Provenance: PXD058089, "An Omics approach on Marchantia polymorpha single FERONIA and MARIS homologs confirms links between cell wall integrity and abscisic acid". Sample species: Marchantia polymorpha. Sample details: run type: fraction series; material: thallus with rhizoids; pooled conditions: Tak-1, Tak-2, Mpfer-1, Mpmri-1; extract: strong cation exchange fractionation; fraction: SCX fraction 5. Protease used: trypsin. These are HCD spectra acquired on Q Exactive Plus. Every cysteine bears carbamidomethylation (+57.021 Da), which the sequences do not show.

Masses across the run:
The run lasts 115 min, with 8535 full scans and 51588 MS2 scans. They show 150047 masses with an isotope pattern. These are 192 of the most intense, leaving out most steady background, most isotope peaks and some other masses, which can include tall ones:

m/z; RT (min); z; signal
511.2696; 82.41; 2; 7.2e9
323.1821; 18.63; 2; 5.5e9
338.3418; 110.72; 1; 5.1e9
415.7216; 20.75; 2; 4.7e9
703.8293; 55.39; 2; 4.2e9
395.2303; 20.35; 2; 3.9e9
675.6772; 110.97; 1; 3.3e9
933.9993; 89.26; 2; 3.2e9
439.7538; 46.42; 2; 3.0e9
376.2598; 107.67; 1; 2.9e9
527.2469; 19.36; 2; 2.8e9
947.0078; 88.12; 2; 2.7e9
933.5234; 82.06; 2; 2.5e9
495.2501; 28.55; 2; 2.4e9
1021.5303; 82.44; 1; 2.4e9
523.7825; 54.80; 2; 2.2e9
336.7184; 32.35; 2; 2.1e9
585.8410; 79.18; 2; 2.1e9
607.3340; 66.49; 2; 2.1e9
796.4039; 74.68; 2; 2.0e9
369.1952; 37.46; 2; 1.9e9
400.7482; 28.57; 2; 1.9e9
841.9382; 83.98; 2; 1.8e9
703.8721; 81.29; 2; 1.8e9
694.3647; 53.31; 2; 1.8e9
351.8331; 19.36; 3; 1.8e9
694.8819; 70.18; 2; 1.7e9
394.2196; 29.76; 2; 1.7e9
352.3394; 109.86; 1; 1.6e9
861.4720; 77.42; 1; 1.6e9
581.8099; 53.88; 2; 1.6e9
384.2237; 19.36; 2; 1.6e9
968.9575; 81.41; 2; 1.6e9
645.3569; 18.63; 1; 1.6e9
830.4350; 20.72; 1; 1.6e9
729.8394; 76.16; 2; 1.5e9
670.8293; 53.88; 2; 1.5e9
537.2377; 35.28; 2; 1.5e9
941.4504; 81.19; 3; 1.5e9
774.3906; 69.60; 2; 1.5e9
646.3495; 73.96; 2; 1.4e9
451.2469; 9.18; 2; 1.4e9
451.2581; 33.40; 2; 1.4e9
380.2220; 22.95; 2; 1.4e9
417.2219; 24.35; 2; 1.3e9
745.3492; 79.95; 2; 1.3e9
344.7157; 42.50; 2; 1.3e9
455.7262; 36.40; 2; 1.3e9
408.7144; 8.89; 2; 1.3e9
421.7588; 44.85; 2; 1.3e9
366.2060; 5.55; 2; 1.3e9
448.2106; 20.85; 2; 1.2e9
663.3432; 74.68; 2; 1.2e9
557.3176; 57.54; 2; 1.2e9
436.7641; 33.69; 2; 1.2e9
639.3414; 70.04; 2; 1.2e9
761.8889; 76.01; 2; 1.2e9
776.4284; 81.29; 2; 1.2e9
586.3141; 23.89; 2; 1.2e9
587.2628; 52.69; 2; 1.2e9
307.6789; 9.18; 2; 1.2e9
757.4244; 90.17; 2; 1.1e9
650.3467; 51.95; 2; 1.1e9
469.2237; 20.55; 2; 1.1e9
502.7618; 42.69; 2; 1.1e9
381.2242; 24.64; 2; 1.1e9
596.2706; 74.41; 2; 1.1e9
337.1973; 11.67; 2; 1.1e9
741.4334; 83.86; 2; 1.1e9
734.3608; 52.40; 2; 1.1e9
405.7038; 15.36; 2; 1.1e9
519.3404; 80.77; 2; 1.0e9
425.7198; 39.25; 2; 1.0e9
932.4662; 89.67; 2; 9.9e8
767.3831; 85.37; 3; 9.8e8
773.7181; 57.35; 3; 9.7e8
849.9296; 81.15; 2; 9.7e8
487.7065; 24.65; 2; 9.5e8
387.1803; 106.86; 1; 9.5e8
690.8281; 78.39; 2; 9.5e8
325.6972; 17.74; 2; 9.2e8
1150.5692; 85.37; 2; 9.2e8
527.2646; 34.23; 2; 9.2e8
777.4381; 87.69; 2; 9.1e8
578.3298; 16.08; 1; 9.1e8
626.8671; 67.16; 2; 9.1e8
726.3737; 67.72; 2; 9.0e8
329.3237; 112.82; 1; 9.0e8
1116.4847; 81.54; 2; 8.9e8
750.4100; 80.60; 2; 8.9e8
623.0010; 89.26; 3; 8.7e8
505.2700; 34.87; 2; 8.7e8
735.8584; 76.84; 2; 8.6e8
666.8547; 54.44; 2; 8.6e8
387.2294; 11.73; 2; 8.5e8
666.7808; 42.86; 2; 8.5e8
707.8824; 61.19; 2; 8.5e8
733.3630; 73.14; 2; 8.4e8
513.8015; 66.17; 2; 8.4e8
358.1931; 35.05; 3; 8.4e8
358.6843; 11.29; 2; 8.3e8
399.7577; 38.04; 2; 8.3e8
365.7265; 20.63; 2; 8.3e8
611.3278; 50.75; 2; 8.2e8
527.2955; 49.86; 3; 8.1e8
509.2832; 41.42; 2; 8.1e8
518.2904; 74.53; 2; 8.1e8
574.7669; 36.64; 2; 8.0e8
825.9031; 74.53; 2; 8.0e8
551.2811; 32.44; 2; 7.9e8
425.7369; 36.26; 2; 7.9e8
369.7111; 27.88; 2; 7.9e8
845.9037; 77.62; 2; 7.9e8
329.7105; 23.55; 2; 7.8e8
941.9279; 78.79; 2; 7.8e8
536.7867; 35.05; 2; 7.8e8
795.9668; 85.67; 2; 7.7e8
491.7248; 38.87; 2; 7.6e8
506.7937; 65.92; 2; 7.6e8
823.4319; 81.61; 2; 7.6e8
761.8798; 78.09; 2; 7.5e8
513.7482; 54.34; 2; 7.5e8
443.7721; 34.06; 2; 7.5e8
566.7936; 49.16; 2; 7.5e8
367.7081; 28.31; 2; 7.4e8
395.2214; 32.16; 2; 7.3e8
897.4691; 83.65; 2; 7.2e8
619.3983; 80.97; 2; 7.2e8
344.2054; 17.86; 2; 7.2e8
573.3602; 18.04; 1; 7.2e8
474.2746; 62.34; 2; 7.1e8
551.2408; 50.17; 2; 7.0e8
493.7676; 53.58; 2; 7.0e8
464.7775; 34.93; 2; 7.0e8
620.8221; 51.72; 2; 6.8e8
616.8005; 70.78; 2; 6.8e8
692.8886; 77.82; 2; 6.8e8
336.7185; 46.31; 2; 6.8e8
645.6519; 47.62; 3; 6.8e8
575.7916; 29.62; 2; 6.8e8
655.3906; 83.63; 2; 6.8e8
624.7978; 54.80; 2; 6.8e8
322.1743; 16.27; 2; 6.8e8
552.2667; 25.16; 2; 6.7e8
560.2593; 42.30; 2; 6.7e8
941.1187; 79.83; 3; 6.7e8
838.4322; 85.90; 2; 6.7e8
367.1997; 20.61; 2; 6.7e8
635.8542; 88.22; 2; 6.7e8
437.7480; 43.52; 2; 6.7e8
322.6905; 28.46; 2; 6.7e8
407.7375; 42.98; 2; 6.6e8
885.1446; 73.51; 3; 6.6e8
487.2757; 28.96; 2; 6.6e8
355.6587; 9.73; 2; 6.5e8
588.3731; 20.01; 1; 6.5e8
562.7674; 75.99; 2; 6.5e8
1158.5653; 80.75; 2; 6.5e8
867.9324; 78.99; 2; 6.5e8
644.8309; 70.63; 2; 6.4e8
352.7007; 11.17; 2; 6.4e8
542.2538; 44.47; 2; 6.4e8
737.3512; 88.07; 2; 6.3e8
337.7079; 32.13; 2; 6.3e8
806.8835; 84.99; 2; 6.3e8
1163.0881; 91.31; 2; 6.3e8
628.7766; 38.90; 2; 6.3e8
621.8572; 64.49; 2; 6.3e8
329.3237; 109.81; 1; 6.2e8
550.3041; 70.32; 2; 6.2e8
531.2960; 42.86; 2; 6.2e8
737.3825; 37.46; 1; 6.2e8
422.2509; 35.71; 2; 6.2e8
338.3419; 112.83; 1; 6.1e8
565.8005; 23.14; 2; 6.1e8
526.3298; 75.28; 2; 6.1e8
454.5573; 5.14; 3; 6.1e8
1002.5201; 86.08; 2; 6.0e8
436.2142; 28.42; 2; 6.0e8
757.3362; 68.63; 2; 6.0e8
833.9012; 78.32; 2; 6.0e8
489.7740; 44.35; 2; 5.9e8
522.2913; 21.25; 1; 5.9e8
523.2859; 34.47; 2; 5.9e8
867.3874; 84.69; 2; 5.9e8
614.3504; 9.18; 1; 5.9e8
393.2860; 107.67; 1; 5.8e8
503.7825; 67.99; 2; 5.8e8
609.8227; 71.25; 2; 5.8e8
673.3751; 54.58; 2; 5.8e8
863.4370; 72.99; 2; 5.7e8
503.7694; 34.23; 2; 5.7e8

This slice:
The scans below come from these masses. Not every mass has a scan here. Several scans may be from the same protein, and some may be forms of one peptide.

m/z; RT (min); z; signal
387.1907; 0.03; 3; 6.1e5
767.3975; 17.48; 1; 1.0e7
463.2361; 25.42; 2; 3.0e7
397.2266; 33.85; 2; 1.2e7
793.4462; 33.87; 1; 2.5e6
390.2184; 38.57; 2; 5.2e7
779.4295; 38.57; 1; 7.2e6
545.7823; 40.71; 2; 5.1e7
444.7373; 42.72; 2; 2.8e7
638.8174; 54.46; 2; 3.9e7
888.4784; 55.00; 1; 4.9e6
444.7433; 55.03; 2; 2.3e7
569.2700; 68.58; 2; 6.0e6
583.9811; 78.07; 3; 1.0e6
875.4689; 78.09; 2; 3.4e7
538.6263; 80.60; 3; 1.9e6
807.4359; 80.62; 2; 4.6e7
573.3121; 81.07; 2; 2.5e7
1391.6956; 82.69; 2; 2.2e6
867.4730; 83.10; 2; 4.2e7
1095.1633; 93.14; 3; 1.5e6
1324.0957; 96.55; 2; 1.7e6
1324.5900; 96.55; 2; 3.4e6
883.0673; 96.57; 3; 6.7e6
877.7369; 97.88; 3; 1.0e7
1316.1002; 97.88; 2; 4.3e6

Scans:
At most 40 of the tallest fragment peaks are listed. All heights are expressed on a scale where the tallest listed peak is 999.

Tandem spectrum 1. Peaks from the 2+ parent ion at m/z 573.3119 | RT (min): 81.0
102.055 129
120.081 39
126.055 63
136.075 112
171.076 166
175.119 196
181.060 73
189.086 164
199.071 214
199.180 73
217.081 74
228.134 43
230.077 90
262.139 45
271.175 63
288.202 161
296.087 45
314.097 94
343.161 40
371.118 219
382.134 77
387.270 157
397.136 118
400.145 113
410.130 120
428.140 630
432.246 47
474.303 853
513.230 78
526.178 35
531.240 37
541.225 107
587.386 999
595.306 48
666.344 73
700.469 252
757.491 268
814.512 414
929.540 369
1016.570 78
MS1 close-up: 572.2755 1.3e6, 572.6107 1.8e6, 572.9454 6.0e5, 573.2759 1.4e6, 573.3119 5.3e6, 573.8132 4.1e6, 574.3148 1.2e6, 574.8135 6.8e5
Hits:
- ESDGGLLSVLR (99%)
Protein: Mitochondrial glycoprotein (AXG93_3040s1180, A0A176VZR4)
Labelled peaks:
| m/z | ion |
|---|---|
| 587.386 | y_5 |
| 474.303 | y_4 |
| 428.140 | b_5-H2O |
| 814.512 | y_8 |
| 929.540 | y_9 |
| 757.491 | y_7 |
| 700.469 | y_6 |
| 371.118 | b_4-H2O |
| 199.071 | b_2-H2O |
| 175.119 | y_1 |
| 189.086 | a_2 |
| 288.202 | y_2 |
| 387.270 | y_3 |
| 102.055 | a_1 |
| 541.225 | b_6-H2O |
| 314.097 | b_3-H2O |
| 230.077 | int. DGG |
| 1016.570 | y_10 |
| 217.081 | b_2 |
| 271.175 | y_2-NH3 |
| 228.134 | int. GGL |
| 343.161 | int. DGGL |

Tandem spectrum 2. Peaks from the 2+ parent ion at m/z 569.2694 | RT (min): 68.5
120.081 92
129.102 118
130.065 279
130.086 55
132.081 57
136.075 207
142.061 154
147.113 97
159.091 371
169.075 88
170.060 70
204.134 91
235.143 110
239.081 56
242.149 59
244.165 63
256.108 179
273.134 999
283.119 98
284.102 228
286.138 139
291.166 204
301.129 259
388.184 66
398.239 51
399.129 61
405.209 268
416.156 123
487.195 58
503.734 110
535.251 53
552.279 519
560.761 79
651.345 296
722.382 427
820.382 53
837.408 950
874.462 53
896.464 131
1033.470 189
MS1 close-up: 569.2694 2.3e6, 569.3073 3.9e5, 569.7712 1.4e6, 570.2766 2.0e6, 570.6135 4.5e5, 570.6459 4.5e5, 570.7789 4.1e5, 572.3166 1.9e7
Hits:
- NWDAVFNSGK (99%)
Protein: BTB domain-containing protein (AXG93_773s1250, A0A176WCP3)
Labelled peaks:
| m/z | ion |
|---|---|
| 273.134 | a_2 |
| 837.408 | y_8 |
| 552.279 | y_5 |
| 722.382 | y_7 |
| 159.091 | Imm-W |
| 651.345 | y_6 |
| 405.209 | y_4 |
| 301.129 | b_2 |
| 284.102 | b_2-NH3 |
| 291.166 | y_3 |
| 286.138 | int. DAV |
| 416.156 | b_3 |
| 129.102 | y_1-H2O |
| 503.734 | y_9-NH3++ |
| 283.119 | b_2-H2O |
| 147.113 | y_1 |
| 120.081 | Imm-F |
| 204.134 | y_2 |
| 560.761 | p-NH3++ |
| 388.184 | y_4-NH3 |
| 399.129 | b_3-NH3 |
| 487.195 | b_4 |
| 130.086 | y_1-NH3 |
| 535.251 | y_5-NH3 |
| 820.382 | y_8-NH3 |

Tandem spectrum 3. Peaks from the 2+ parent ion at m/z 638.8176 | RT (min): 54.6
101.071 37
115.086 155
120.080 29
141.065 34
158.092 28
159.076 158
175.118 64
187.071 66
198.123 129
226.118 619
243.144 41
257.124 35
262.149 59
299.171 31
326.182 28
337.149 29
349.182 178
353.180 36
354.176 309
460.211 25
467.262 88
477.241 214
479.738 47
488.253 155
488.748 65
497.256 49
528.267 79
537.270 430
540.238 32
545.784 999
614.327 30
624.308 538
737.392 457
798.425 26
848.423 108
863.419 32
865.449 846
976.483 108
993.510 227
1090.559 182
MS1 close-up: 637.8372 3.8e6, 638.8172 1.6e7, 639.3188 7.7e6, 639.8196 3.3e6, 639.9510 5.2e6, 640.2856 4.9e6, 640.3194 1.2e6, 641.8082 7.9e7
Hits:
- DAPQQLFQSSR (99%)
Protein: BTB domain-containing protein (AXG93_773s1250, A0A176WCP3)
Labelled peaks:
| m/z | ion |
|---|---|
| 545.784 | y_9++ |
| 865.449 | y_7 |
| 226.118 | int. PQ |
| 624.308 | y_5 |
| 737.392 | y_6 |
| 537.270 | y_9-NH3++ |
| 354.176 | int. PQQ |
| 993.510 | y_8 |
| 477.241 | y_4 |
| 1090.559 | y_9 |
| 349.182 | y_3 |
| 159.076 | a_2 |
| 488.253 | y_8-H2O++ |
| 198.123 | int. PQ-CO |
| 976.483 | y_8-NH3 |
| 848.423 | y_7-NH3 |
| 467.262 | int. PQQL |
| 187.071 | b_2 |
| 488.748 | y_8-NH3++ |
| 175.118 | y_1 |
| 262.149 | y_2 |
| 497.256 | y_8++ |
| 101.071 | Imm-Q |
| 257.124 | int. QQ |
| 540.238 | b_5 |
| 614.327 | int. PQQLF |
| 120.080 | Imm-F |
| 158.092 | y_1-NH3 |
| 460.211 | y_4-NH3 |

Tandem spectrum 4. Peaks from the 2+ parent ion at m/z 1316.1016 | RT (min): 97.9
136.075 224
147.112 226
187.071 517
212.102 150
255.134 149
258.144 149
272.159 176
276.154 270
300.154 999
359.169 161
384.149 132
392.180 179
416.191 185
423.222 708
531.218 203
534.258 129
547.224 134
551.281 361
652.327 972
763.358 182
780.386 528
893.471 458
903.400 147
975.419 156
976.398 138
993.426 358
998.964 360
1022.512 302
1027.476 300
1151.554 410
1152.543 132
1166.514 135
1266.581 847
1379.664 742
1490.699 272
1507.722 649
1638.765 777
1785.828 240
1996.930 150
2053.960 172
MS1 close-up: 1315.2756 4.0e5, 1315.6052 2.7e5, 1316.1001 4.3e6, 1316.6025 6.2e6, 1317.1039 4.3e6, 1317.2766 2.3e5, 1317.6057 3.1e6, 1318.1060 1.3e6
Hits:
- DALYDGPNFMQLDEELQTQFEK (99%)
Protein: Mitochondrial glycoprotein (AXG93_3040s1180, A0A176VZR4)
Labelled peaks:
| m/z | ion |
|---|---|
| 300.154 | b_3 |
| 652.327 | y_5 |
| 1266.581 | y_10 |
| 1638.765 | y_13 |
| 1379.664 | y_11 |
| 423.222 | y_3 |
| 1507.722 | y_12 |
| 780.386 | y_6 |
| 187.071 | b_2 |
| 893.471 | y_7 |
| 1151.554 | y_9 |
| 551.281 | y_4 |
| 998.964 | y_16++ |
| 993.426 | b_9 |
| 1022.512 | y_8 |
| 1027.476 | y_17++ |
| 1490.699 | y_12-NH3 |
| 276.154 | y_2 |
| 1785.828 | y_14 |
| 147.112 | y_1 |
| 136.075 | Imm-Y |
| 416.191 | int. GPNF |
| 763.358 | y_6-NH3 |
| 392.180 | int. LYD |
| 272.159 | a_3 |
| 2053.960 | y_17 |
| 359.169 | int. PNF |
| 975.419 | b_9-H2O |
| 212.102 | int. PN |
| 1996.930 | y_16 |
| 258.144 | y_2-H2O |
| 976.398 | b_9-NH3 |
| 1166.514 | y_19++ |
| 384.149 | int. DGPN |
| 534.258 | y_4-NH3 |

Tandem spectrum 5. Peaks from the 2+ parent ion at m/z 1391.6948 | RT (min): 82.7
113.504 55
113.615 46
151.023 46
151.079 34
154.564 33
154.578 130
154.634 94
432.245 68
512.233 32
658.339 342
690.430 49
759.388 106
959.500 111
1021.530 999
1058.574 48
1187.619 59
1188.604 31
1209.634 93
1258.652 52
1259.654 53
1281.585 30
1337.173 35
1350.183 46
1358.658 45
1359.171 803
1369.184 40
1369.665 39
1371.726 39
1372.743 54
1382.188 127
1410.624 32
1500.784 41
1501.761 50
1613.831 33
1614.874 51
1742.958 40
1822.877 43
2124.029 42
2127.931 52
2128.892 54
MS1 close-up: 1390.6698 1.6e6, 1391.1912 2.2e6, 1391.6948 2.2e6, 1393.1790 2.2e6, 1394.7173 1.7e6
Hits:
- TM(ox)DSTSLSAEKLELAEVSLTPEGEVK picked at isotope +2 (90%)
Protein: Proteasome subunit alpha type (AXG93_3163s1050, A0A176VQG1)
Labelled peaks:
| m/z | ion |
|---|---|
| 658.339 | y_6 |
| 1382.188 | p-NH3++ |
| 959.500 | y_9 |
| 759.388 | y_7 |
| 432.245 | y_4 |
| 1187.619 | y_11 |
| 1259.654 | y_12 13C |
| 1258.652 | y_12 |
| 1058.574 | y_10 |
| 1500.784 | y_14 |
| 1371.726 | y_13 |
| 512.233 | int. PEGEV |

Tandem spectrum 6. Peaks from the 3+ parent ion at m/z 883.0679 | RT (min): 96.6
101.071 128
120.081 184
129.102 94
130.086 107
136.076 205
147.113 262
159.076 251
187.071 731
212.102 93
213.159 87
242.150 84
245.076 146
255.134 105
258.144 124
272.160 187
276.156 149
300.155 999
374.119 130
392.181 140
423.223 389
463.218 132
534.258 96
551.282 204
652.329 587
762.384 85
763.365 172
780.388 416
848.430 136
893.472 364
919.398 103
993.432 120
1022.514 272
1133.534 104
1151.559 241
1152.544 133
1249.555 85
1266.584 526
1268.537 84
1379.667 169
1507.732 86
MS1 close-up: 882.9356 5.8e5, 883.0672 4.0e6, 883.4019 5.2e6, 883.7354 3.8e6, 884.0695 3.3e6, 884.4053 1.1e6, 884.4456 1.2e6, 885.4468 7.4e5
Compared with scan 4, this peptide measures about 15.99 Da heavier. Recurring here: that scan's y_5, y_6, y_7, y_8, y_9, y_10, y_11 and y_12.
Hits:
- DALYDGPNFM(ox)QLDEELQTQFEK (99%)
Protein: Mitochondrial glycoprotein (AXG93_3040s1180, A0A176VZR4)
Labelled peaks:
| m/z | ion |
|---|---|
| 300.155 | b_3 |
| 187.071 | b_2 |
| 652.329 | y_5 |
| 1266.584 | y_10 |
| 780.388 | y_6 |
| 423.223 | y_3 |
| 893.472 | y_7 |
| 1022.514 | y_8 |
| 147.113 | y_1 |
| 159.076 | a_2 |
| 1151.559 | y_9 |
| 136.076 | Imm-Y |
| 551.282 | y_4 |
| 272.160 | a_3 |
| 120.081 | Imm-F |
| 763.365 | y_6-NH3 |
| 1379.667 | y_11 |
| 276.156 | y_2 |
| 245.076 | int. DE |
| 392.181 | int. LYD |
| 463.218 | b_4 |
| 374.119 | int. DEE |
| 101.071 | Imm-Q |
| 258.144 | y_2-H2O |
| 993.432 | b_9 |
| 130.086 | y_1-NH3 |
| 534.258 | y_4-NH3 |
| 129.102 | y_1-H2O |
| 212.102 | int. PN |
| 1507.732 | y_12 |
| 762.384 | y_6-H2O |
| 1249.555 | y_10-NH3 |
| 242.150 | int. QL |

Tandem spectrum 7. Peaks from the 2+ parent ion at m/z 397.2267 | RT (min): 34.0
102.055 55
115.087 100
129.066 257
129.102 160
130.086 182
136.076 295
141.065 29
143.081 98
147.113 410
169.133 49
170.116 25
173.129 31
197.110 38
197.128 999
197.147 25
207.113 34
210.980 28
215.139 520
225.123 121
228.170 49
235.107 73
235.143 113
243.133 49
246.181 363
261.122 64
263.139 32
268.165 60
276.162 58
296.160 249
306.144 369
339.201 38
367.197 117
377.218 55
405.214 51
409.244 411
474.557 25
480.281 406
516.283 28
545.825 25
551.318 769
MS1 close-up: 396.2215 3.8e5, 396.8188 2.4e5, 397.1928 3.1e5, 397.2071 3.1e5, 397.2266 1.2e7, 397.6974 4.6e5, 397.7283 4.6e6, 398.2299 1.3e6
Hits:
- EIAAYVK (90%)
Protein: YdbS-like PH domain-containing protein (Mp_1g26190, A0AAF6AUF5)
Labelled peaks:
| m/z | ion |
|---|---|
| 551.318 | y_5 |
| 215.139 | a_2 |
| 409.244 | y_3 |
| 147.113 | y_1 |
| 480.281 | y_4 |
| 306.144 | int. AAY |
| 246.181 | y_2 |
| 136.076 | Imm-Y |
| 296.160 | b_3-H2O |
| 130.086 | y_1-NH3 |
| 129.102 | y_1-H2O |
| 225.123 | b_2-H2O |
| 367.197 | b_4-H2O |
| 235.143 | int. YV-CO |
| 115.087 | int. AA-CO |
| 143.081 | int. AA |
| 235.107 | int. AY |
| 276.162 | y_5++ |
| 102.055 | a_1 |
| 405.214 | int. AAYV |
| 228.170 | y_2-H2O |
| 243.133 | b_2 |
| 207.113 | int. AY-CO |
| 263.139 | int. YV |

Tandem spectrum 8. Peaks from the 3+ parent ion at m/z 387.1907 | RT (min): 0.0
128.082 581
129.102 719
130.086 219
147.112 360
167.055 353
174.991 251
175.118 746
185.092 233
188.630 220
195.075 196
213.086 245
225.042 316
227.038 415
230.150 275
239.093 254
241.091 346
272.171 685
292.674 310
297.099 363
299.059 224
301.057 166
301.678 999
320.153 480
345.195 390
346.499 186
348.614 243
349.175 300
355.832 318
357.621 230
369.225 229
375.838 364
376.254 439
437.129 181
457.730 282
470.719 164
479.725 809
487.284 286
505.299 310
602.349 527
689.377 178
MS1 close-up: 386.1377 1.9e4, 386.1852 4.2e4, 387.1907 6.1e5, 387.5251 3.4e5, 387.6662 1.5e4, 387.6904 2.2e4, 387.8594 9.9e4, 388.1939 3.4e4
Hits:
- NPDGSSPETKK (99%)
Protein: BTB domain-containing protein (AXG93_773s1250, A0A176WCP3)
Labelled peaks:
| m/z | ion |
|---|---|
| 301.678 | y_5++ |
| 129.102 | y_1-H2O |
| 602.349 | y_5 |
| 376.254 | y_3 |
| 345.195 | y_6++ |
| 147.112 | y_1 |
| 292.674 | y_5-H2O++ |
| 505.299 | y_4 |
| 349.175 | y_10+++ |
| 487.284 | y_4-H2O |
| 188.630 | y_3++ |
| 130.086 | y_1-NH3 |
| 195.075 | b_2-NH3 |
| 689.377 | y_6 |

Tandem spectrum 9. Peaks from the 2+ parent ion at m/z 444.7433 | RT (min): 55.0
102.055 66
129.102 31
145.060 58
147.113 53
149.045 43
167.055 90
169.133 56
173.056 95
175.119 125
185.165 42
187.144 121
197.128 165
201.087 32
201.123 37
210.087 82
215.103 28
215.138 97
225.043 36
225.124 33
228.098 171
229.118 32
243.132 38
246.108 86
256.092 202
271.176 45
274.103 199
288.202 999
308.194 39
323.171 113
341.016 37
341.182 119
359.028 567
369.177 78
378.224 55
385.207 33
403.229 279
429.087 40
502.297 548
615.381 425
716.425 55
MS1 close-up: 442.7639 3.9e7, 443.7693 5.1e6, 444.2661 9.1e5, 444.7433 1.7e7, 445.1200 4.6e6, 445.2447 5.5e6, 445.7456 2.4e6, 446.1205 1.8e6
Hits:
- DGTLVDLR (99%)
Protein: YdbS-like PH domain-containing protein (Mp_1g26190, A0AAF6AUF5)
Labelled peaks:
| m/z | ion |
|---|---|
| 288.202 | y_2 |
| 502.297 | y_4 |
| 615.381 | y_5 |
| 403.229 | y_3 |
| 256.092 | b_3-H2O |
| 274.103 | b_3 |
| 197.128 | int. TL-H2O |
| 175.119 | y_1 |
| 187.144 | int. TL-CO |
| 215.138 | int. TL |
| 173.056 | b_2 |
| 246.108 | a_3 |
| 369.177 | b_4-H2O |
| 145.060 | a_2 |
| 716.425 | y_6 |
| 378.224 | y_7-H2O++ |
| 271.176 | y_2-NH3 |
| 308.194 | y_5++ |
| 201.123 | int. DL-CO |
| 229.118 | int. DL |
| 215.103 | int. VD |

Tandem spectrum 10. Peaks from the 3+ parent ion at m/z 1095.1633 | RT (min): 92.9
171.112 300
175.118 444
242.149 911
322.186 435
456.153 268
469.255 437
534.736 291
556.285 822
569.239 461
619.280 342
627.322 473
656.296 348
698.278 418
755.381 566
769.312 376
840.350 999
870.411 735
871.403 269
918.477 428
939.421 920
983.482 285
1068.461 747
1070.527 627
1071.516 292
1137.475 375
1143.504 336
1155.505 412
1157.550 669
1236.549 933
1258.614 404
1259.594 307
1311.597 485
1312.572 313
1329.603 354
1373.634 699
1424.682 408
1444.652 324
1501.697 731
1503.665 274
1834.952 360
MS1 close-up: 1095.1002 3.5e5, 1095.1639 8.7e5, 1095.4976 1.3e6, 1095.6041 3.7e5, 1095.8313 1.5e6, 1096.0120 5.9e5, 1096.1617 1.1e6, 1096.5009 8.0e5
Hits:
- (ac)-M(ox)EHIEAAVESVGLGDDAGADTSSLDQASFFR (99%)
Protein: BTB domain-containing protein (AXG93_773s1250, A0A176WCP3)
Labelled peaks:
| m/z | ion |
|---|---|
| 840.350 | b_7 |
| 1236.549 | b_11-H2O |
| 939.421 | b_8 |
| 242.149 | int. AAV |
| 556.285 | y_4 |
| 1068.461 | b_9 |
| 870.411 | y_7 |
| 1501.697 | y_14 |
| 1373.634 | y_12 |
| 1157.550 | y_10 |
| 1070.527 | y_9 |
| 755.381 | y_6 |
| 1311.597 | b_12 |
| 627.322 | y_5 |
| 569.239 | b_4 |
| 175.118 | y_1 |
| 469.255 | y_3 |
| 322.186 | y_2 |
| 698.278 | b_5 |
| 1155.505 | b_10 |
| 1424.682 | b_13 |
| 1258.614 | y_11 |
| 769.312 | b_6 |
| 1137.475 | b_10-H2O |
| 656.296 | b_12++ |
| 1444.652 | y_13 |
| 171.112 | int. AV |
| 534.736 | b_9++ |
| 983.482 | y_8 |
| 456.153 | b_3 |

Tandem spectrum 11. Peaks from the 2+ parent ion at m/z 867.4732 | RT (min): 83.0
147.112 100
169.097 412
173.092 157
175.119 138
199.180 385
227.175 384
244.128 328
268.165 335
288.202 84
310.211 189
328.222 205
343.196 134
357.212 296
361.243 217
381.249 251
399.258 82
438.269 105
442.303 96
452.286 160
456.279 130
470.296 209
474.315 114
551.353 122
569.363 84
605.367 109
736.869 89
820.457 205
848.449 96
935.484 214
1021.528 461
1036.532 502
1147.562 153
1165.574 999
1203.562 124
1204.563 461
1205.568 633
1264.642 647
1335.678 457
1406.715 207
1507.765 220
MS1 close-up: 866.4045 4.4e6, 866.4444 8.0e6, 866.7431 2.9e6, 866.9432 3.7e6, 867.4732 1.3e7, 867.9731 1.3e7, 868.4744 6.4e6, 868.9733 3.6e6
Hits:
- LLTAAVETDSQMLTLK (99%)
Protein: BTB domain-containing protein (AXG93_773s1250, A0A176WCP3)
Labelled peaks:
| m/z | ion |
|---|---|
| 1165.574 | y_10 |
| 1264.642 | y_11 |
| 1036.532 | y_9 |
| 1335.678 | y_12 |
| 199.180 | a_2 |
| 227.175 | b_2 |
| 244.128 | int. TAA |
| 357.212 | int. LTAA |
| 381.249 | b_4-H2O |
| 1507.765 | y_14 |
| 361.243 | y_3 |
| 935.484 | y_8 |
| 470.296 | b_5 |
| 1406.715 | y_13 |
| 820.457 | y_7 |
| 328.222 | b_3 |
| 310.211 | b_3-H2O |
| 452.286 | b_5-H2O |
| 173.092 | int. TA |
| 1147.562 | y_10-H2O |
| 343.196 | int. TAAV |
| 551.353 | b_6-H2O |
| 605.367 | y_5 |
| 147.112 | y_1 |
| 442.303 | a_5 |
| 569.363 | b_6 |
| 399.258 | b_4 |

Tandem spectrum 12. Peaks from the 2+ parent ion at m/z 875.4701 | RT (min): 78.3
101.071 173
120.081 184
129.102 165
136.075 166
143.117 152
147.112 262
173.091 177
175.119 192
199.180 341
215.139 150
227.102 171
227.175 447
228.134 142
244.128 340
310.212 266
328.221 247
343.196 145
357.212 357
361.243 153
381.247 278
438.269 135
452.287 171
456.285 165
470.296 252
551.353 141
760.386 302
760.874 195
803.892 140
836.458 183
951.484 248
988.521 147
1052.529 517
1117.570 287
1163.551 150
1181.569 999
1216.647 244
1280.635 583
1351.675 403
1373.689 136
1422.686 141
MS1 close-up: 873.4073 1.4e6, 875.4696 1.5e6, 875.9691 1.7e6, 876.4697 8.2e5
Against scan 11, this peptide measures about 15.99 Da heavier. Recurring here: that scan's b_2, b_3, b_5, y_1 and y_3. Shifted by that mass: scan 11's y_7 to 836.458, y_8 to 951.484, y_9 to 1052.529, y_10 to 1181.569, y_11 to 1280.635.
Hits:
- LLTAAVETDSQM(ox)LTLK (99%)
Protein: BTB domain-containing protein (AXG93_773s1250, A0A176WCP3)
Labelled peaks:
| m/z | ion |
|---|---|
| 1181.569 | y_10 |
| 1280.635 | y_11 |
| 1052.529 | y_9 |
| 227.175 | b_2 |
| 1351.675 | y_12 |
| 357.212 | int. LTAA |
| 199.180 | a_2 |
| 244.128 | int. TAA |
| 1117.570 | y_10-CH4SO |
| 381.247 | b_4-H2O |
| 310.212 | b_3-H2O |
| 147.112 | y_1 |
| 470.296 | b_5 |
| 951.484 | y_8 |
| 328.221 | b_3 |
| 1216.647 | y_11-CH4SO |
| 836.458 | y_7 |
| 173.091 | int. TA |
| 101.071 | Imm-Q |
| 452.287 | b_5-H2O |
| 129.102 | y_1-H2O |
| 361.243 | y_3 |
| 215.139 | int. LT |
| 1163.551 | y_10-H2O |
| 988.521 | y_9-CH4SO |
| 343.196 | int. TAAV |
| 551.353 | b_6-H2O |

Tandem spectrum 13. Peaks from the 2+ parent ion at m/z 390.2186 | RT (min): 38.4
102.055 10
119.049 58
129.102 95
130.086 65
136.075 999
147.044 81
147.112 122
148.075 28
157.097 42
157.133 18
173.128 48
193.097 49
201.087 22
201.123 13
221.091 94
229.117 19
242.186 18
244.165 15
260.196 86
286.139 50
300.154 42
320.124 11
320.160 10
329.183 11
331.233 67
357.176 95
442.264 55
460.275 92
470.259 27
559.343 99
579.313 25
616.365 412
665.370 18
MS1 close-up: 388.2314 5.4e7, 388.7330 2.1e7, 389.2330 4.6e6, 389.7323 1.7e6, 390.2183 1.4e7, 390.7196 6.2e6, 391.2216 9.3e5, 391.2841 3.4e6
Hits:
- YGVEALK (99%)
Protein: BTB domain-containing protein (AXG93_773s1250, A0A176WCP3)
Labelled peaks:
| m/z | ion |
|---|---|
| 136.075 | Imm-Y |
| 616.365 | y_6 |
| 147.112 | y_1 |
| 559.343 | y_5 |
| 129.102 | y_1-H2O |
| 357.176 | int. GVEA |
| 221.091 | b_2 |
| 460.275 | y_4 |
| 260.196 | y_2 |
| 331.233 | y_3 |
| 130.086 | y_1-NH3 |
| 442.264 | y_4-H2O |
| 286.139 | int. GVE |
| 193.097 | a_2 |
| 157.097 | int. GV |
| 300.154 | int. VEA |
| 201.087 | int. EA |
| 229.117 | int. VE |
| 242.186 | y_2-H2O |
| 201.123 | int. VE-CO |
| 102.055 | Imm-E |
| 320.160 | b_3 |

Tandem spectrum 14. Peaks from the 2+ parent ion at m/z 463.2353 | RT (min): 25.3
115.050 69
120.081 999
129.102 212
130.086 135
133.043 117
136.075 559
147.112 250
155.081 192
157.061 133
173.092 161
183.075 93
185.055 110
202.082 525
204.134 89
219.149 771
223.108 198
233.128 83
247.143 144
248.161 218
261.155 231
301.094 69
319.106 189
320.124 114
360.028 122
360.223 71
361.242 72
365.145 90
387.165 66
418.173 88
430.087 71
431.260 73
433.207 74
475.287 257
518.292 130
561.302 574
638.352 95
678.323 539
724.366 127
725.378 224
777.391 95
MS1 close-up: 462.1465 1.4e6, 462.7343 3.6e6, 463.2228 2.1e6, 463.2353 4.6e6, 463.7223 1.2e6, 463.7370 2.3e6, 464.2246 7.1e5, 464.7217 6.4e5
Hits:
- EASYNITK (99%)
Protein: BTB domain-containing protein (AXG93_773s1250, A0A176WCP3)
Labelled peaks:
| m/z | ion |
|---|---|
| 136.075 | Imm-Y |
| 475.287 | y_4 |
| 147.112 | y_1 |
| 725.378 | y_6 |
| 248.161 | y_2 |
| 129.102 | y_1-H2O |
| 173.092 | a_2 |
| 130.086 | y_1-NH3 |
| 638.352 | y_5 |
| 183.075 | b_2-H2O |
| 365.145 | int. SYN |
| 361.242 | y_3 |
Probably co-isolated: FVCSAVNK (2+), giving b_2 247.143, y_2 261.155, y_3 360.223, y_4 431.260, y_5 518.292, y_6 678.323, y_7 777.391

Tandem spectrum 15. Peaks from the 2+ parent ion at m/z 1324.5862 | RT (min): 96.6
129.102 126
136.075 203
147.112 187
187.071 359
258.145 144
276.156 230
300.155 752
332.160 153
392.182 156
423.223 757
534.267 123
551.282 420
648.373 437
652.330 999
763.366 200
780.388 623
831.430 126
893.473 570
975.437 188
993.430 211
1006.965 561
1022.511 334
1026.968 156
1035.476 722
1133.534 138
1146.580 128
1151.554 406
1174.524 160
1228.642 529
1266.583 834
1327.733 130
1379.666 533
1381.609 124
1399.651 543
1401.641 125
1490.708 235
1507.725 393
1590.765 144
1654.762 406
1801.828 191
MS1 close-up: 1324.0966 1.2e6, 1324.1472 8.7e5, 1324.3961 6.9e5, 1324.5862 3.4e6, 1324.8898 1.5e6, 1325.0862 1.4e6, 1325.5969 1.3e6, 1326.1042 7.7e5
Hits:
- DALYDGPNFM(ox)QLDEELQTQFEK picked at isotope +1 (90%)
Protein: Mitochondrial glycoprotein (AXG93_3040s1180, A0A176VZR4)
Labelled peaks:
| m/z | ion |
|---|---|
| 652.330 | y_5 |
| 1266.583 | y_10 |
| 423.223 | y_3 |
| 300.155 | b_3 |
| 1035.476 | y_17++ |
| 780.388 | y_6 |
| 893.473 | y_7 |
| 1006.965 | y_16++ |
| 1379.666 | y_11 |
| 551.282 | y_4 |
| 1654.762 | y_13 |
| 1151.554 | y_9 |
| 1507.725 | y_12 |
| 187.071 | b_2 |
| 1022.511 | y_8 |
| 1490.708 | y_12-NH3 |
| 276.156 | y_2 |
| 993.430 | b_9 |
| 136.075 | Imm-Y |
| 763.366 | y_6-NH3 |
| 1801.828 | y_14 |
| 147.112 | y_1 |
| 1174.524 | y_19++ |
| 392.182 | int. LYD |
| 1026.968 | y_17-NH3++ |
| 258.145 | y_2-H2O |
| 1590.765 | y_13-CH4SO |
| 129.102 | y_1-H2O |
| 1381.609 | b_12 |

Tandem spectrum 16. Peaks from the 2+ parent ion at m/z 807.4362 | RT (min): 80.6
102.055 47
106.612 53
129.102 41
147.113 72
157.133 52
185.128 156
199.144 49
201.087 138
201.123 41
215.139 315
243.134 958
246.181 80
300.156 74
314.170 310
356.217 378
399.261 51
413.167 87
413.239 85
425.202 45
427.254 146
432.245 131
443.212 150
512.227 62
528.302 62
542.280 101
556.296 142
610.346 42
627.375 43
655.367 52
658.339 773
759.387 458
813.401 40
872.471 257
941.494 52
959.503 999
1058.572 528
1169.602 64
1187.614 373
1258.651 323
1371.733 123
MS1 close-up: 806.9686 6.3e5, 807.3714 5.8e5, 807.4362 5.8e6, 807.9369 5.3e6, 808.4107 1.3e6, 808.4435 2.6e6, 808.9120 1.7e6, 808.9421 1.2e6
Hits:
- LELAEVSLTPEGEVK (99%)
Protein: Proteasome subunit alpha type (AXG93_3163s1050, A0A176VQG1)
Labelled peaks:
| m/z | ion |
|---|---|
| 959.503 | y_9 |
| 243.134 | b_2 |
| 658.339 | y_6 |
| 1058.572 | y_10 |
| 759.387 | y_7 |
| 356.217 | b_3 |
| 1187.614 | y_11 |
| 1258.651 | y_12 |
| 215.139 | a_2 |
| 314.170 | int. ELA |
| 872.471 | y_8 |
| 185.128 | int. LA |
| 443.212 | int. ELAE |
| 427.254 | b_4 |
| 556.296 | b_5 |
| 201.087 | int. AE |
| 432.245 | y_4 |
| 1371.733 | y_13 |
| 413.167 | int. PEGE |
| 413.239 | int. LAEV |
| 246.181 | y_2 |
| 300.156 | int. AEV |
| 147.113 | y_1 |
| 1169.602 | y_11-H2O |
| 528.302 | a_5 |
| 941.494 | y_9-H2O |
| 157.133 | int. LA-CO |
| 655.367 | b_6 |
| 399.261 | a_4 |
| 102.055 | Imm-E |
| 627.375 | a_6 |
| 129.102 | y_1-H2O |
| 201.123 | int. SL |

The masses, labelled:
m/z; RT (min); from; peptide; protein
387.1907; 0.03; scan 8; NPDGSSPETKK; BTB domain-containing protein (A0A176WCP3)
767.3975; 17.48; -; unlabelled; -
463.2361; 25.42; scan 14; EASYNITK; BTB domain-containing protein (A0A176WCP3)
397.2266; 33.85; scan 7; EIAAYVK; YdbS-like PH domain-containing protein (A0AAF6AUF5)
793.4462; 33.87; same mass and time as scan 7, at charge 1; EIAAYVK; YdbS-like PH domain-containing protein (A0AAF6AUF5)
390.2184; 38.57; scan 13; YGVEALK; BTB domain-containing protein (A0A176WCP3)
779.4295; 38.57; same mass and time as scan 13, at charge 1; YGVEALK; BTB domain-containing protein (A0A176WCP3)
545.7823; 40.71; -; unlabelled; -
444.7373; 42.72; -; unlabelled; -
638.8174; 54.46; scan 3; DAPQQLFQSSR; BTB domain-containing protein (A0A176WCP3)
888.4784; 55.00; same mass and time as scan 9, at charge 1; DGTLVDLR; YdbS-like PH domain-containing protein (A0AAF6AUF5)
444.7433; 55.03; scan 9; DGTLVDLR; YdbS-like PH domain-containing protein (A0AAF6AUF5)
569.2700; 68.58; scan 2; NWDAVFNSGK; BTB domain-containing protein (A0A176WCP3)
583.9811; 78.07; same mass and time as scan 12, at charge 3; LLTAAVETDSQM(ox)LTLK; BTB domain-containing protein (A0A176WCP3)
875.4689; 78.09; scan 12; LLTAAVETDSQM(ox)LTLK; BTB domain-containing protein (A0A176WCP3)
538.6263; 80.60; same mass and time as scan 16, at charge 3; LELAEVSLTPEGEVK; Proteasome subunit alpha type (A0A176VQG1)
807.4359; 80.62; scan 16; LELAEVSLTPEGEVK; Proteasome subunit alpha type (A0A176VQG1)
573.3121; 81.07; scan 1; ESDGGLLSVLR; Mitochondrial glycoprotein (A0A176VZR4)
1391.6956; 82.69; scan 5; TM(ox)DSTSLSAEKLELAEVSLTPEGEVK picked at isotope +2; Proteasome subunit alpha type (A0A176VQG1)
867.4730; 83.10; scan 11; LLTAAVETDSQMLTLK; BTB domain-containing protein (A0A176WCP3)
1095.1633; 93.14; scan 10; (ac)-M(ox)EHIEAAVESVGLGDDAGADTSSLDQASFFR; BTB domain-containing protein (A0A176WCP3)
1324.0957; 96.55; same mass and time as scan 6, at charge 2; DALYDGPNFM(ox)QLDEELQTQFEK; Mitochondrial glycoprotein (A0A176VZR4)
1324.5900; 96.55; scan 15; DALYDGPNFM(ox)QLDEELQTQFEK picked at isotope +1; Mitochondrial glycoprotein (A0A176VZR4)
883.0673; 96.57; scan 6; DALYDGPNFM(ox)QLDEELQTQFEK; Mitochondrial glycoprotein (A0A176VZR4)
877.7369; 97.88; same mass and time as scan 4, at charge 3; DALYDGPNFMQLDEELQTQFEK; Mitochondrial glycoprotein (A0A176VZR4)
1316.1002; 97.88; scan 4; DALYDGPNFMQLDEELQTQFEK; Mitochondrial glycoprotein (A0A176VZR4)

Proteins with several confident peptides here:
- Scans 1, 4, 6 and 15: 2 peptides of Mitochondrial glycoprotein (AXG93_3040s1180, A0A176VZR4). These scans cover residues 68-78 and 201-222 of its 262 residues.
- Scans 2, 3, 8, 10, 11, 12, 13 and 14: 7 peptides of BTB domain-containing protein (AXG93_773s1250, A0A176WCP3). These scans cover residues 1-31, 146-156, 222-231, 272-279, 309-315, 332-347 and 375-385 of its 389 residues.
- Scans 5 and 16: 2 peptides of Proteasome subunit alpha type (AXG93_3163s1050, A0A176VQG1). These scans cover residues 199-224 of its 250 residues.
- Scans 7 and 9: 2 peptides of YdbS-like PH domain-containing protein (Mp_1g26190, A0AAF6AUF5). These scans cover residues 173-180 and 187-193 of its 221 residues.